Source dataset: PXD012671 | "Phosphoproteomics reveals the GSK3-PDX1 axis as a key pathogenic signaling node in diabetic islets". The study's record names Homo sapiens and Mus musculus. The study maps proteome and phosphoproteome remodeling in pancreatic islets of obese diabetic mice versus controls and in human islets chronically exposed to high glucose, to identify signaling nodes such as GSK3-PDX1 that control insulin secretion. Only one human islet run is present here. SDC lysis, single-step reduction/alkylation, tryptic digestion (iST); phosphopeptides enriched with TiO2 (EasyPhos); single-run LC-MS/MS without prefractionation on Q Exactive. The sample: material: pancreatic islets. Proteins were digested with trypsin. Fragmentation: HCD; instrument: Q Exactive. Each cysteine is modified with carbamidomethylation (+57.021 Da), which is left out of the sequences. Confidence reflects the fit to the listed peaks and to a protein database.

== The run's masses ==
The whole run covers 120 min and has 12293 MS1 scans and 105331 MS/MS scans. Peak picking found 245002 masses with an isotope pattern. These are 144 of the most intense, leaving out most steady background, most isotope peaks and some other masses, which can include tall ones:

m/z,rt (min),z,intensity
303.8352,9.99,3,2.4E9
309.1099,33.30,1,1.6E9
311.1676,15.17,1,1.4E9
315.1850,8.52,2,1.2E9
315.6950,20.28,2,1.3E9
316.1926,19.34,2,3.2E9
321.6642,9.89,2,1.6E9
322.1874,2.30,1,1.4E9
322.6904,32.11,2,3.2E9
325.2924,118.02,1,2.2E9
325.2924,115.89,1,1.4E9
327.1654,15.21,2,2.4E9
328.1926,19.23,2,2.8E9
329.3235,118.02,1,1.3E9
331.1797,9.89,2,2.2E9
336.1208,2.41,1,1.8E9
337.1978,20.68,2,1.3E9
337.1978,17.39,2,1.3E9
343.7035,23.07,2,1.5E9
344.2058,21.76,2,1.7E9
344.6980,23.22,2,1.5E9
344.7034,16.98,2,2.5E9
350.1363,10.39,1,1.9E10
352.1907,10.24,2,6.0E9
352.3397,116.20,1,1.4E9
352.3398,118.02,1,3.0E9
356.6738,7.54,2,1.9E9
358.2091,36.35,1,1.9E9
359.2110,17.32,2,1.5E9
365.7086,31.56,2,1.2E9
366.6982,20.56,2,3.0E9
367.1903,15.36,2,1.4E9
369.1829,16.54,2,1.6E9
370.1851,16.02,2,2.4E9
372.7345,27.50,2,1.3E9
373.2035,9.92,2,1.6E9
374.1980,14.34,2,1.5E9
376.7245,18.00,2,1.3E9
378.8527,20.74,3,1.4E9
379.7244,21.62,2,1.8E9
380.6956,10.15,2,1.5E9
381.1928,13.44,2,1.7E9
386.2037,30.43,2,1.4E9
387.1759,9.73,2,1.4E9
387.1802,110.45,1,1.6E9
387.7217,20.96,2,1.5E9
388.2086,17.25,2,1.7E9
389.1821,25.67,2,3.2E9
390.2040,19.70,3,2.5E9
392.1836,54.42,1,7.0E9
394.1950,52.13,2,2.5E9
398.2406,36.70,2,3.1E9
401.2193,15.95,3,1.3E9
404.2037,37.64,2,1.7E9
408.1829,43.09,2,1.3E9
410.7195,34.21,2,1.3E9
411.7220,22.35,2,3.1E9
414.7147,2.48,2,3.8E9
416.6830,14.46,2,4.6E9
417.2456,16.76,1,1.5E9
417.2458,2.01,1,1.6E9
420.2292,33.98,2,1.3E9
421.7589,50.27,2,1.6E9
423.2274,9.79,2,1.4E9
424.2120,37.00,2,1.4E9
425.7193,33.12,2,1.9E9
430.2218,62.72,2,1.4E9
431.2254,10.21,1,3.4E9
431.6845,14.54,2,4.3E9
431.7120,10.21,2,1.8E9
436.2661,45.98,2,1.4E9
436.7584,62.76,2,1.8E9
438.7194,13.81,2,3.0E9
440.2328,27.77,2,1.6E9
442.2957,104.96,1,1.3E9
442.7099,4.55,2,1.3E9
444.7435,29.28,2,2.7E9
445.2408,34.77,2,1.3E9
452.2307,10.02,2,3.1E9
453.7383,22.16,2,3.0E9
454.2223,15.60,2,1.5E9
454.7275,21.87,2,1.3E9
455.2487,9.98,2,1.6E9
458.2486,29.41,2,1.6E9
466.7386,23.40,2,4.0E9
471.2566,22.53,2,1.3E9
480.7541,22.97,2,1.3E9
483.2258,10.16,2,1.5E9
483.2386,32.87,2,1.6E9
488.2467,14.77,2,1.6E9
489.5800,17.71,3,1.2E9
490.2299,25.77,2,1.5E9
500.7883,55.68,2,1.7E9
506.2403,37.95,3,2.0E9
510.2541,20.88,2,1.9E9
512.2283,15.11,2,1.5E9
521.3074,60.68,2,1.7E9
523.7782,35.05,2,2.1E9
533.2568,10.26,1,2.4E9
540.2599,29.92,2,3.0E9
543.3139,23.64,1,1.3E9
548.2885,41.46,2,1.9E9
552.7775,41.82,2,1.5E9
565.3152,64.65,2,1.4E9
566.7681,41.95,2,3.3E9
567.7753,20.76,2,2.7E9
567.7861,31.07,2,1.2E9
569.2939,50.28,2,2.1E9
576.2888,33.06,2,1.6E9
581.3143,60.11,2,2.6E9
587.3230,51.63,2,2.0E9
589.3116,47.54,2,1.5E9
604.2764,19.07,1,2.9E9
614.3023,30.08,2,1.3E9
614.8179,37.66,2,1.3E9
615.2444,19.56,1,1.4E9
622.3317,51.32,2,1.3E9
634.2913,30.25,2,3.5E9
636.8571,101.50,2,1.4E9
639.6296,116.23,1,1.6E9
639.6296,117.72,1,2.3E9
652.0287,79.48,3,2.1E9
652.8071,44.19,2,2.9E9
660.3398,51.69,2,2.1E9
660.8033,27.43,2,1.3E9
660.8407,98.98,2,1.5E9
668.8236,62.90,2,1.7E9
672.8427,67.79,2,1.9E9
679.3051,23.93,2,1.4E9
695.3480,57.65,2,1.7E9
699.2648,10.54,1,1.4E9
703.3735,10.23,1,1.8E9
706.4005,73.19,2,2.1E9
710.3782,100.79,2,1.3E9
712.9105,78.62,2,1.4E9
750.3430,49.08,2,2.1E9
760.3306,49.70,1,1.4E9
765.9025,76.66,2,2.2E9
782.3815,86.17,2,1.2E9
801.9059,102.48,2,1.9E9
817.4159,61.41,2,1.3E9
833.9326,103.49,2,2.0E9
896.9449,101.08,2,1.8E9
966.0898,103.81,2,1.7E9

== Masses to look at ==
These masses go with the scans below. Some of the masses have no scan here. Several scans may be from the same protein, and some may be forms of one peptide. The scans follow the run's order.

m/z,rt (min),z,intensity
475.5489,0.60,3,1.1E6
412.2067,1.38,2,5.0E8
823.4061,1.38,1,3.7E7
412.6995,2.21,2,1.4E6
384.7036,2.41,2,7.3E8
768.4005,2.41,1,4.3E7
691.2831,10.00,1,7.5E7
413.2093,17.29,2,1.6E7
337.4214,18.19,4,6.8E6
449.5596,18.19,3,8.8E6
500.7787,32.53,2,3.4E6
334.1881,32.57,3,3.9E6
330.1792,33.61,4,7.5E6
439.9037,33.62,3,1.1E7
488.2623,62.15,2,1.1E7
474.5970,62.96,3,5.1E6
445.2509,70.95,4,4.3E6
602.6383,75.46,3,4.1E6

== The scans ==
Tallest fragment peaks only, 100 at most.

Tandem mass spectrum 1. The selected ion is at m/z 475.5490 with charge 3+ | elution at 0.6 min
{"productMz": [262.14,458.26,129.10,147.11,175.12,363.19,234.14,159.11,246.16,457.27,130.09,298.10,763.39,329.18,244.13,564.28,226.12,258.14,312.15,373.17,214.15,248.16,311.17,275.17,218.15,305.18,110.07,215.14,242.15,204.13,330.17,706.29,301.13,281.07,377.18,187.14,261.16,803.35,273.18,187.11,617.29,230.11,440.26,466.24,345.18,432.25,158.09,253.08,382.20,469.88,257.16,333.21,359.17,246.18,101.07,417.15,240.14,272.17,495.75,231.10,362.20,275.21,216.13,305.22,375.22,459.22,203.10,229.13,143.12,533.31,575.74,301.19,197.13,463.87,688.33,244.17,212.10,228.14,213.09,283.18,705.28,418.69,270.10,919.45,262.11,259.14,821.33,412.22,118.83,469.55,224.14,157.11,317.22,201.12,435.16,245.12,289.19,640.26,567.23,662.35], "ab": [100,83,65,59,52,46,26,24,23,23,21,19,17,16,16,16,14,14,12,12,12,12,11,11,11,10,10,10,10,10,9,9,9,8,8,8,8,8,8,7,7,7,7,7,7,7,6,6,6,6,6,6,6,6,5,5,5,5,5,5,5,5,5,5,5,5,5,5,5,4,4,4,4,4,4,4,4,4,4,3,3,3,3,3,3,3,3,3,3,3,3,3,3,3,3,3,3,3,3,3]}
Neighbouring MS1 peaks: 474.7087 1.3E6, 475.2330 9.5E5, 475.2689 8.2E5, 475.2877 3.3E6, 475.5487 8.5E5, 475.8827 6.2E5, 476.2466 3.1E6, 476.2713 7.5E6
Matches:
1. CHHATEREEQK	almost certain
Assignments: y1 +K 147.11; y2 +Q 275.17; y7 919.45; y8^2 +A 495.75; y9^2 +H 564.28; b2 +CH 298.10; b3 +H 435.16; b9^2 575.74; y1-H2O 129.10; y1-NH3 130.09; y2-H2O 257.16; y2-NH3 258.14; b3-H2O 417.15; b9-NH3^2 567.23; a2 270.10; prec-H2O^3 469.55; prec-NH3^3 469.88; imm Q 101.07; imm H 110.07

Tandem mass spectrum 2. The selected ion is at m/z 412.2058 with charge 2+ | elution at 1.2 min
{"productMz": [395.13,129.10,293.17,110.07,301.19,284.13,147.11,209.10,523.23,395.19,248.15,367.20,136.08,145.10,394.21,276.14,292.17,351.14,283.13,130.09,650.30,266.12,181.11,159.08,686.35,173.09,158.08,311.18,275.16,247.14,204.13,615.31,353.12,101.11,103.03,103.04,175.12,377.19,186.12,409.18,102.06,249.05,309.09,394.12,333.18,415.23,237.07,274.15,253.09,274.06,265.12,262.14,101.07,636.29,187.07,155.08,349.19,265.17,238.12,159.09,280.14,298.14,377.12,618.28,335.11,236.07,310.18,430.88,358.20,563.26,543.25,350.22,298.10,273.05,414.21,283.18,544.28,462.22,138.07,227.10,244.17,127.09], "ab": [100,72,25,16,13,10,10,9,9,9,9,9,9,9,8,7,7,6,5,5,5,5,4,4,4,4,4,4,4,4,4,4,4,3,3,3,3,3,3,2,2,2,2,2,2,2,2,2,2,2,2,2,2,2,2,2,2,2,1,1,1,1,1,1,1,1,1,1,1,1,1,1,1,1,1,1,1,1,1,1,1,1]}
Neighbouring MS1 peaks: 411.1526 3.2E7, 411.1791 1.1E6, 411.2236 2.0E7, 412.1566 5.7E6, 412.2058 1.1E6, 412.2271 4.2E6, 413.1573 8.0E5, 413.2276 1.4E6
Matches:
1. HAAENPGK	almost certain
Assignments: y1 +K 147.11; y2 +G 204.13; y3 +P 301.19; y4 +N 415.23; y5 +E 544.28; y6 +A 615.31; y7 +A 686.35; b2 +HA 209.10; b3 +A 280.14; b4 +E 409.18; b5 +N 523.23; y1-H2O 129.10; y1-NH3 130.09; y2-H2O 186.12; y3-H2O 283.18; a2 181.11; imm K 101.11; imm E 102.06; imm H 110.07

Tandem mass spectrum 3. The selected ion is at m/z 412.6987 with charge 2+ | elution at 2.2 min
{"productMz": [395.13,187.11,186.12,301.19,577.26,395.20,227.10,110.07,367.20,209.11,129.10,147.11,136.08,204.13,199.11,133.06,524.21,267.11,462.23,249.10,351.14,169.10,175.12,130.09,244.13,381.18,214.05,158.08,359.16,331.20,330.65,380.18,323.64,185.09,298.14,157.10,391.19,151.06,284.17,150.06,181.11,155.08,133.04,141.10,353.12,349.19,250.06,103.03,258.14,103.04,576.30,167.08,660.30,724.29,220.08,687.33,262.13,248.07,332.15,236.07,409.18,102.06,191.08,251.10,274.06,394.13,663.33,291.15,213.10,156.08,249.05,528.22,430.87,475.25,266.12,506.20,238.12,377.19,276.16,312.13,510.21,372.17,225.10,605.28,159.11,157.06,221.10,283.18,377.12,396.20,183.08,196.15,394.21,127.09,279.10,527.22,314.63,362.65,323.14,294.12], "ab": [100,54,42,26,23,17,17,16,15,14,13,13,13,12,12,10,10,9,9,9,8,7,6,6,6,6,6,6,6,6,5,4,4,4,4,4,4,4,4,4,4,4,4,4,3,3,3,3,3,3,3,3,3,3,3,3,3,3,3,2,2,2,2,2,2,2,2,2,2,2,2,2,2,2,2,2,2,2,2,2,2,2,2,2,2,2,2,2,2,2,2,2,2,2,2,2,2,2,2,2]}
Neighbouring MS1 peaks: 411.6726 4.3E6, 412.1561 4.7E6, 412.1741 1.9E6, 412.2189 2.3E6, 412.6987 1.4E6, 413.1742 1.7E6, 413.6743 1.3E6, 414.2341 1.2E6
Against scan 2, this peptide measures about 0.99 Da heavier. The peaks in common include that scan's b2, b4, y1, y2 and y3. Moved by the same mass: that scan's b5 to 524.21, y7 to 687.33.
Matches:
1. HAAEN[Deamidated]PGK	almost certain
Assignments: y1 +K 147.11; y2 +G 204.13; y3 +P 301.19; y7 687.33; b2 +HA 209.11; b4 +AE 409.18; b5 +N[Deamidated] 524.21; y1-H2O 129.10; y1-NH3 130.09; y2-H2O 186.12; y2-NH3 187.11; y3-H2O 283.18; b3-H2O 262.13; b5-H2O 506.20; a2 181.11; imm E 102.06; imm H 110.07

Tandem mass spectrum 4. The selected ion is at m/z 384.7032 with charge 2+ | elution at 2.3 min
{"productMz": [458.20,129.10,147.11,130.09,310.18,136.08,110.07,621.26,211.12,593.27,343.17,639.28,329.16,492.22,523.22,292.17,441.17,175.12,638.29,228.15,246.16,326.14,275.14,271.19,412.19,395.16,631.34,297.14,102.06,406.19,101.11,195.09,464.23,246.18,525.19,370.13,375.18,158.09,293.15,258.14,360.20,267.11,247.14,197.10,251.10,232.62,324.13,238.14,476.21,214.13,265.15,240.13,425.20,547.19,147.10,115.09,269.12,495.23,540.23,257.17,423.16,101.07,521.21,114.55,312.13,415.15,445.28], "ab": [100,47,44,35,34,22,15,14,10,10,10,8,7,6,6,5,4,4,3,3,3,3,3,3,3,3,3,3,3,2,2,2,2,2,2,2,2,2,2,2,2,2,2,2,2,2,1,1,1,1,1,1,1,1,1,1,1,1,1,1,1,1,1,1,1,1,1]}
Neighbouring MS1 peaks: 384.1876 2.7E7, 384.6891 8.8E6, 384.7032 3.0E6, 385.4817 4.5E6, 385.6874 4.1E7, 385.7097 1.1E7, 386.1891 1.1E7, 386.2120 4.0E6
Matches:
1. HGEAQVK	almost certain
Assignments: y1 +K 147.11; y2 +V 246.18; y4 +AQ 445.28; y6 +GE 631.34; b2 +HG 195.09; b3 +E 324.13; b4 +A 395.16; b5 +Q 523.22; y1-H2O 129.10; y1-NH3 130.09; imm Q 101.07; imm K 101.11; imm E 102.06; imm H 110.07

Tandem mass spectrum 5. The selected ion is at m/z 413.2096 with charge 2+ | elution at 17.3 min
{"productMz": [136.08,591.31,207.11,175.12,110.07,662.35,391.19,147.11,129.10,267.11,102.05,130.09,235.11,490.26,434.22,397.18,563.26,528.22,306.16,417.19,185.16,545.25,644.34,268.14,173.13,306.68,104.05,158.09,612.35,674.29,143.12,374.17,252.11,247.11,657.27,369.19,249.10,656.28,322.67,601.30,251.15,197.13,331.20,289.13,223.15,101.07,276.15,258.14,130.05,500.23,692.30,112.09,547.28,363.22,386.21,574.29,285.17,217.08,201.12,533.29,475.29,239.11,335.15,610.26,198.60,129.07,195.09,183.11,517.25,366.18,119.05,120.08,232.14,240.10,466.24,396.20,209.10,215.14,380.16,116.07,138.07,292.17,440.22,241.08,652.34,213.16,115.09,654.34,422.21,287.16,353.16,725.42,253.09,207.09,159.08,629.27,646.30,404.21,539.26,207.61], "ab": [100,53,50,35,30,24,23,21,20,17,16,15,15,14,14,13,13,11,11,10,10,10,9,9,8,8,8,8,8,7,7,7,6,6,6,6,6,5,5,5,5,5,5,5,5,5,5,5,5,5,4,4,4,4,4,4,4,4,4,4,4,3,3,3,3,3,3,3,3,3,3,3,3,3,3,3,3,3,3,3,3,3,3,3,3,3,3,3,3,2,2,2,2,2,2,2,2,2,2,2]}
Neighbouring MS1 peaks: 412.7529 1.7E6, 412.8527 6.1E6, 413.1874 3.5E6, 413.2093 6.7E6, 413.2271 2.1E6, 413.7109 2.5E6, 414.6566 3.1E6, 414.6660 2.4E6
Matches:
1. YATVSER	almost certain
Assignments: y1 +R 175.12; y3 +SE 391.19; y4 +V 490.26; y5 +T 591.31; y6 +A 662.35; b2 +YA 235.11; y1-NH3 158.09; y3-NH3 374.17; y5-H2O^2 287.16; y6-H2O 644.34; y6-H2O^2 322.67; a2 207.11; prec-H2O^2 404.21; TV-CO internal 173.13; TV-H2O internal 183.11; TV internal 201.12; SE internal 217.08; imm E 102.05; imm R-NH3 112.09; imm Y 136.08
Likely co-fragmented peptide: QREMEEQMR, 3+, precursor 412.85. Ions: b2 285.17; y2 306.16; y3 434.22; b4 545.25; y4 563.26; b5 674.29; y5 692.30

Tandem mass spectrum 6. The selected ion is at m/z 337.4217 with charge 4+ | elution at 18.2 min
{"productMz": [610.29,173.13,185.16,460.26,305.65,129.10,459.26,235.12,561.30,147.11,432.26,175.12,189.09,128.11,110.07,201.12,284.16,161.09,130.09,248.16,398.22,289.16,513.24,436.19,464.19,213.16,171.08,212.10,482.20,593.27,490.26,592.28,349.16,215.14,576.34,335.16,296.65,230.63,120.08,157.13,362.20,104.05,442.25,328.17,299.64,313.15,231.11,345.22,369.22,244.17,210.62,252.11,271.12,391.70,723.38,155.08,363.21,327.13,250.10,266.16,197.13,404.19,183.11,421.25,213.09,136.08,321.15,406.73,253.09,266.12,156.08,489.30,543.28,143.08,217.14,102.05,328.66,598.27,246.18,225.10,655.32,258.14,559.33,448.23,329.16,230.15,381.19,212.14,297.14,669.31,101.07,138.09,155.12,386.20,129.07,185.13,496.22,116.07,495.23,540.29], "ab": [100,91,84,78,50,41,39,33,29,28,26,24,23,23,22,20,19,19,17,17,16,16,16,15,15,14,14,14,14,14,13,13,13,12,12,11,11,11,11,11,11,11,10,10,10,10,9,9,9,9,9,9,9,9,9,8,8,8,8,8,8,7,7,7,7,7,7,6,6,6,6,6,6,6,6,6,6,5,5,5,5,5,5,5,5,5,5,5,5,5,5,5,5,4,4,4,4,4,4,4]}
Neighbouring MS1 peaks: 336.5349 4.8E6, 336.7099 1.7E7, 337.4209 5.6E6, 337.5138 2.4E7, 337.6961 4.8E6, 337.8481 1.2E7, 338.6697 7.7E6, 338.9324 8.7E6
Matches:
1. PHNVMIDHQQK	highly likely
Assignments: y1 +K 147.11; y2^2 +Q 138.09; y4 +HQ 540.29; y5 +D 655.32; b2 +PH 235.12; b3 +N 349.16; b4 +V 448.23; y1-H2O 129.10; y1-NH3 130.09; y2-NH3 258.14; y3-NH3 386.20; imm Q 101.07; imm M 104.05; imm H 110.07

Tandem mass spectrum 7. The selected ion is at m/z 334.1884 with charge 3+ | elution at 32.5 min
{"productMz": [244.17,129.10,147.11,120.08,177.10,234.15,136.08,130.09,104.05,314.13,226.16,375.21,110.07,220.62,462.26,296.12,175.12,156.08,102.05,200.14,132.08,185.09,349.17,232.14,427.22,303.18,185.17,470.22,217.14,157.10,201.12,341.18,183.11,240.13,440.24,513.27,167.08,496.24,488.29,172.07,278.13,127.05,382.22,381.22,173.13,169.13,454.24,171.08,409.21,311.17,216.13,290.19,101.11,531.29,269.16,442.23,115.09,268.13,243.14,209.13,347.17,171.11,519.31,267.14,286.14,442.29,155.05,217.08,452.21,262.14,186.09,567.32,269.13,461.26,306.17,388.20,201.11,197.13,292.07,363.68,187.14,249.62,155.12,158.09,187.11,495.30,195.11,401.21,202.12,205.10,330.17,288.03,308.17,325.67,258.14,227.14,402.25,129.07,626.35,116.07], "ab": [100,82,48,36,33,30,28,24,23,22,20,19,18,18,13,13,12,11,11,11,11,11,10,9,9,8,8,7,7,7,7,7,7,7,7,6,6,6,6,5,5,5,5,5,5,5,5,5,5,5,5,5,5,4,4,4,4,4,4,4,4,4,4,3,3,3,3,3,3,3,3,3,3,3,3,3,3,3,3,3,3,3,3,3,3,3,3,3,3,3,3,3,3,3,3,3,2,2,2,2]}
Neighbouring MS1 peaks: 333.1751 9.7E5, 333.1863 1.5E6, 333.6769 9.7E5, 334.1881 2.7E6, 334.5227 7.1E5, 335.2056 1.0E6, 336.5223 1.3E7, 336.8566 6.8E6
Matches:
1. AKPSELMPK	almost certain
Assignments: y1 +K 147.11; y2 +P 244.17; y3 +M 375.21; y4 +L 488.29; y7^2 +PSE 401.21; b2 +AK 200.14; b5 +PSE 513.27; b6 +L 626.35; y1-H2O 129.10; y1-NH3 130.09; y2-H2O 226.16; y2-NH3 227.14; b2-NH3 183.11; b5-NH3 496.24; PSE-H2O internal 296.12; PSE internal 314.13; SEL internal 330.17; PSEL internal 427.22; KPSE internal 442.23; imm K 101.11; imm E 102.05; imm M 104.05

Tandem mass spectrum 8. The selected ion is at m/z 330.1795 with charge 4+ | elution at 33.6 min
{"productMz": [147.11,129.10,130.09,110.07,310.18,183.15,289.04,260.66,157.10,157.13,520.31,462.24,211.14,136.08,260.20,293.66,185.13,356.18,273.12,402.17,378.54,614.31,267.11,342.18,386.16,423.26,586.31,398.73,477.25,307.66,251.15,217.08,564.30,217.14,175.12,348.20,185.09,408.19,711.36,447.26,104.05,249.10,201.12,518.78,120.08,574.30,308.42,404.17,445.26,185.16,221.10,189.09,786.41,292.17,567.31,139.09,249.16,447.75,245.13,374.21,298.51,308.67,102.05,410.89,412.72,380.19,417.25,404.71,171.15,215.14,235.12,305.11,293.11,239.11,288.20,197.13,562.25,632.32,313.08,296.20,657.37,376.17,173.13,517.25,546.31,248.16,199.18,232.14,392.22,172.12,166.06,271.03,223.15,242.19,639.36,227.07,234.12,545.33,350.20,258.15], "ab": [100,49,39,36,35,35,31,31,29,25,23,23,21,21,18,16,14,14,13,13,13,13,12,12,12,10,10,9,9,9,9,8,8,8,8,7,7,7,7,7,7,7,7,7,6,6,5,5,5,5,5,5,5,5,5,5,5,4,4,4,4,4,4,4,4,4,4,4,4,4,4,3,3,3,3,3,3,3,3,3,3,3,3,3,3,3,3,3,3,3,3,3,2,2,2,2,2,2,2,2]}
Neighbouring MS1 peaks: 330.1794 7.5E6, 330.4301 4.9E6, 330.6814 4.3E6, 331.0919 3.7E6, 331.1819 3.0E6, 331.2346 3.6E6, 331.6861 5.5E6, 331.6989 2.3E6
Matches:
1. SPPLHEHPLYK	almost certain
Assignments: y1 +K 147.11; y2 +Y 310.18; y3 +L 423.26; y4 +P 520.31; y4^2 260.66; y5 +H 657.37; y6 +E 786.41; y7^2 +H 462.24; y8^2 +L 518.78; y9^2 +P 567.31; y9^3 378.54; y10^3 +P 410.89; y10^4 308.42; b2 +SP 185.09; y1-H2O 129.10; y1-NH3 130.09; y2-H2O 292.17; a2 157.10; PL-CO internal 183.15; PL internal 211.14; LH-CO internal 223.15; HP internal 235.12; HE-CO internal 239.11; HE-H2O internal 249.10; LH internal 251.15; HE internal 267.11; PLH internal 348.20; PLY internal 374.21; LHE internal 380.19; HEH-H2O internal 386.16; HEH internal 404.17; PPLH internal 445.26; PLHE internal 477.25; LHEH internal 517.25; PPLHE internal 574.30; PLHEH internal 614.31; PPLHEH internal 711.36; imm E 102.05; imm H 110.07; imm Y 136.08; y10^4 13C 308.67

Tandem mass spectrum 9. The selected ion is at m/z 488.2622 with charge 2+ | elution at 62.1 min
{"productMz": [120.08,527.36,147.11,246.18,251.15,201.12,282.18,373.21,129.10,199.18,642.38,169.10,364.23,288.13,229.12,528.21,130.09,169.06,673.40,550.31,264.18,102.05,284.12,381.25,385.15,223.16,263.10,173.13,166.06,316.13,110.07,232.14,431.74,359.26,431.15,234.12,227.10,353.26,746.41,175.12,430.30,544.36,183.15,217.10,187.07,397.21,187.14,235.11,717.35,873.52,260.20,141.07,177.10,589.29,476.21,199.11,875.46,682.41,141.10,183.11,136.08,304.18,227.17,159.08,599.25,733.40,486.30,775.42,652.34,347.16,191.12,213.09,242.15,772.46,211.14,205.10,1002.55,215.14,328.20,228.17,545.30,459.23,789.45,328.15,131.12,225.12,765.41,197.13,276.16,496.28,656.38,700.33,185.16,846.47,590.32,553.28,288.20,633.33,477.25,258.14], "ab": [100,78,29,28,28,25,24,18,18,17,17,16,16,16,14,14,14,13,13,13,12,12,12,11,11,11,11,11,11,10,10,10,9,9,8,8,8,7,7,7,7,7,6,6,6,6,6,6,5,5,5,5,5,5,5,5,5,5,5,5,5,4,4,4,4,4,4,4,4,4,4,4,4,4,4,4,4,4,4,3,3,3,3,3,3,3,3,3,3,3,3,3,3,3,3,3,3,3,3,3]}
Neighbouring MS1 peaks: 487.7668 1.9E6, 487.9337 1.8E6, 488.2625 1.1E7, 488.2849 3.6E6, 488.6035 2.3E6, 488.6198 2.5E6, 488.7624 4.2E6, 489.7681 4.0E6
Matches:
1. EGFDPAIVK	almost certain
Assignments: y1 +K 147.11; y2 +V 246.18; y3 +I 359.26; y4 +A 430.30; y5 +P 527.36; y5^2 264.18; y6 +D 642.38; y7 +F 789.45; y8 +G 846.47; b2 +EG 187.07; y1-H2O 129.10; y1-NH3 130.09; y2-H2O 228.17; b2-H2O 169.06; b3-H2O 316.13; b4-H2O 431.15; b5-H2O 528.21; b6-H2O 599.25; a1 102.05; a2 159.08; PAI internal 282.18; DPA internal 284.12; PAIV internal 381.25; DPAI internal 397.21; imm F 120.08
Likely co-fragmented peptide: IHLPETVEQLRK, 3+, precursor 488.28. Ions: b2 251.15; b3 364.23; y4 544.36; y5 673.40; y7 873.52; y8 1002.55

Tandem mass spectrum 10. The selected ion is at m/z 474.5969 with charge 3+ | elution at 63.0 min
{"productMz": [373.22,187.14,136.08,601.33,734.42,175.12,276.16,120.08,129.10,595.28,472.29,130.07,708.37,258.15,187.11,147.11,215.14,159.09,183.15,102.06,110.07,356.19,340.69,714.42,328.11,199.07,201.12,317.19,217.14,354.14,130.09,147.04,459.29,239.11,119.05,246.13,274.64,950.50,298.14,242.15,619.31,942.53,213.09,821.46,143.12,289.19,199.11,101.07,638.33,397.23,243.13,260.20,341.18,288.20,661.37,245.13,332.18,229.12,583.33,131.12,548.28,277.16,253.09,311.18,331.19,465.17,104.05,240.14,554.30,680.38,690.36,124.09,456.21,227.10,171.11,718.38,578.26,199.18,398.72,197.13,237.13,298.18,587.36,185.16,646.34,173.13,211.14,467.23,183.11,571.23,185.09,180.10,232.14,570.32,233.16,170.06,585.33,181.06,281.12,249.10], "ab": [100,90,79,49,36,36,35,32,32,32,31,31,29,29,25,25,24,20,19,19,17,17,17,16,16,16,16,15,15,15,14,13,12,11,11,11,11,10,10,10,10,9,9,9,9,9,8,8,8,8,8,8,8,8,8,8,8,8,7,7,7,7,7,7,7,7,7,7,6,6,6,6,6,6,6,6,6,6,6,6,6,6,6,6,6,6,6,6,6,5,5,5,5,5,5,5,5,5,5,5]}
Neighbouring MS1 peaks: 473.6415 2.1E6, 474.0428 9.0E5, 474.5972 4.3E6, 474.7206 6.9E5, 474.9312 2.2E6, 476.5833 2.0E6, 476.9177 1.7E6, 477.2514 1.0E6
Matches:
1. LQTHDIIEVPTR	almost certain
Assignments: y1 +R 175.12; y3 +PT 373.22; y3^2 187.11; y4 +V 472.29; y5 +E 601.33; y6 +I 714.42; y8 +DI 942.53; b2 +LQ 242.15; b5 +THD 595.28; b5^2 298.14; b6 +I 708.37; b7 +I 821.46; b8 +E 950.50; y3-NH3 356.19; y11-NH3^2 646.34; b5-NH3 578.26; b6-H2O 690.36; a6 680.38; VPT internal 298.18; THD internal 354.14; THDI internal 467.23; imm Q 101.07; imm E 102.06; imm H 110.07

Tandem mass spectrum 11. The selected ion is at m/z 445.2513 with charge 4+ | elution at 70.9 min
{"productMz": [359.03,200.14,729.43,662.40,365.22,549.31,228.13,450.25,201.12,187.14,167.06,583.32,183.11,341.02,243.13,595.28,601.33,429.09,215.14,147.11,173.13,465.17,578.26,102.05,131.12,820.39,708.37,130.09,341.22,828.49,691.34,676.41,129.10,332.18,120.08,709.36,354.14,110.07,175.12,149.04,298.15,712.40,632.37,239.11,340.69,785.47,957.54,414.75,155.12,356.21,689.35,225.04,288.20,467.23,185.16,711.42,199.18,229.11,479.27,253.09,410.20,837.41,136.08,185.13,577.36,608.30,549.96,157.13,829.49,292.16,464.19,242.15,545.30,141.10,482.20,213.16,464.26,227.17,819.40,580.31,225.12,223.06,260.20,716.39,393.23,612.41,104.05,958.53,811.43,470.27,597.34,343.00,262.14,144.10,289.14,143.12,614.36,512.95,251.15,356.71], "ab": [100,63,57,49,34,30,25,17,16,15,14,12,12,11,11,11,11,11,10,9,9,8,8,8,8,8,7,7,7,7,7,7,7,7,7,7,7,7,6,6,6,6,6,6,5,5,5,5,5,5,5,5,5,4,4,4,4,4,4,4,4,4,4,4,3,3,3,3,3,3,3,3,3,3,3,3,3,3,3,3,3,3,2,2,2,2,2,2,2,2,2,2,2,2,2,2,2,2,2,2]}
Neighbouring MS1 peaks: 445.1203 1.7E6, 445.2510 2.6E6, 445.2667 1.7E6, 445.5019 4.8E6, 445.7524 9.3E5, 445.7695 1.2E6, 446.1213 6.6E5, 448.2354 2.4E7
Against scan 10, this peptide measures about 356.21 Da heavier. Shared peaks include that scan's b2, b5, b5^2 and b6. Moved by the same mass, divided by the ion's charge: scan 10's y3 to 729.43 (y6 here), y3^2 to 365.22 (y6^2 here), y4 to 828.49 (y7 here), y5 to 957.54 (y8 here).
Matches:
1. LQTHDIIEVPTRLDK	almost certain
Assignments: y1 +K 147.11; y2 +D 262.14; y5 +TRL 632.37; y6 +P 729.43; y6^2 365.22; y7 +V 828.49; y7^2 414.75; y8 +E 957.54; y8^2 479.27; y13^3 512.95; b2 +LQ 242.15; b5 +THD 595.28; b5^2 298.15; b6 +I 708.37; y1-H2O 129.10; y1-NH3 130.09; y5-H2O 614.36; y6-H2O 711.42; y6-NH3 712.40; y6-H2O^2 356.21; y6-NH3^2 356.71; y8-H2O^2 470.27; b2-NH3 225.12; b5-NH3 578.26; b5-H2O^2 289.14; b6-NH3 691.34; THD internal 354.14; QTHD internal 482.20; PTRLD internal 583.32; imm E 102.05; imm H 110.07

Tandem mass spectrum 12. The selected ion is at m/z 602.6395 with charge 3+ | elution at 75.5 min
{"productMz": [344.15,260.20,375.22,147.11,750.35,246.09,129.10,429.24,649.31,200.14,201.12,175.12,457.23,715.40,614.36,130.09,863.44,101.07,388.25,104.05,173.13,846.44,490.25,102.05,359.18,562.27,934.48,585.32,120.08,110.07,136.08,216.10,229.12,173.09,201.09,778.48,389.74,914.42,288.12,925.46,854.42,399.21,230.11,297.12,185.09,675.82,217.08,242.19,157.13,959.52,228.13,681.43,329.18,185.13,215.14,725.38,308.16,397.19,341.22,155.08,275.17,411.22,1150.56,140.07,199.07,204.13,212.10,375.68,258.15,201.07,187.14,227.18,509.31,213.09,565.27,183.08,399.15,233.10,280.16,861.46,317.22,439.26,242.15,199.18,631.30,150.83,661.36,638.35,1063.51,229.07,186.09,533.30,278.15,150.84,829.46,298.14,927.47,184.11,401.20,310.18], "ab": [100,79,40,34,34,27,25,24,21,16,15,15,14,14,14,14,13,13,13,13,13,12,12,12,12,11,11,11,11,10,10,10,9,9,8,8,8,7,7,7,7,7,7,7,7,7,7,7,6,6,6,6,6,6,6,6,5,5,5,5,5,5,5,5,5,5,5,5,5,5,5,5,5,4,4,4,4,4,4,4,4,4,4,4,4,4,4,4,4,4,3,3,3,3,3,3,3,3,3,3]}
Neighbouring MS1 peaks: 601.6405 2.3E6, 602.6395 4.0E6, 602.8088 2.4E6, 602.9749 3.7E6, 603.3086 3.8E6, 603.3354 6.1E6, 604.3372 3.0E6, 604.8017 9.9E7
Matches:
1. QTLLAESEALTSYSHR	almost certain
Assignments: y1 +R 175.12; y3 +SH 399.21; y4 +Y 562.27; y5 +S 649.31; y6 +T 750.35; y6^2 375.68; y7 +L 863.44; y8 +A 934.48; y10 +SE 1150.56; y12^2 +AE 675.82; b2 +QT 230.11; y5-H2O 631.30; b2-H2O 212.10; b2-NH3 213.09; b4-NH3 439.26; b5-H2O 509.31; b6-H2O 638.35; b7-H2O 725.38; b9-H2O 925.46; a1 101.07; AES internal 288.12; LAES internal 401.20; imm E 102.05; imm H 110.07; imm Y 136.08

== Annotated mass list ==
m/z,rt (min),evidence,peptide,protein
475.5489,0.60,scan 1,CHHATEREEQK,SPTLC2
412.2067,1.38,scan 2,HAAENPGK,HNRNPU
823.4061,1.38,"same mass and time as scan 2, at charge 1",HAAENPGK,HNRNPU
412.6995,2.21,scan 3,HAAEN[Deamidated]PGK,HNRNPU
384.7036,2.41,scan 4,HGEAQVK,PGAM1 (or a close relative)
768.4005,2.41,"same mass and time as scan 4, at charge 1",HGEAQVK,PGAM1 (or a close relative)
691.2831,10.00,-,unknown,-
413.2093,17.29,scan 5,YATVSER,WASHC5
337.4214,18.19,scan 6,PHNVMIDHQQK,CSNK2A2
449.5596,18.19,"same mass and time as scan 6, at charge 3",PHNVMIDHQQK,CSNK2A2
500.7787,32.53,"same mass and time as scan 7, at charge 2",AKPSELMPK,WASHC5
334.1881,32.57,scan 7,AKPSELMPK,WASHC5
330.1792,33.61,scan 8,SPPLHEHPLYK,MRPL37
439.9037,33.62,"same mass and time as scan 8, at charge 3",SPPLHEHPLYK,MRPL37
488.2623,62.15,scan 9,EGFDPAIVK,SLC27A4
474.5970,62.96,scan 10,LQTHDIIEVPTR,WASHC5
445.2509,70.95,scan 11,LQTHDIIEVPTRLDK,WASHC5
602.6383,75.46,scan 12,QTLLAESEALTSYSHR,TMC4 (or a close relative)

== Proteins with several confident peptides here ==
- Scans 5, 7, 10 and 11: 4 peptides of WASH complex subunit 5 (WASHC5, Q12768). These scans cover residues 330-336, 644-658 and 732-740 of its 1159 residues.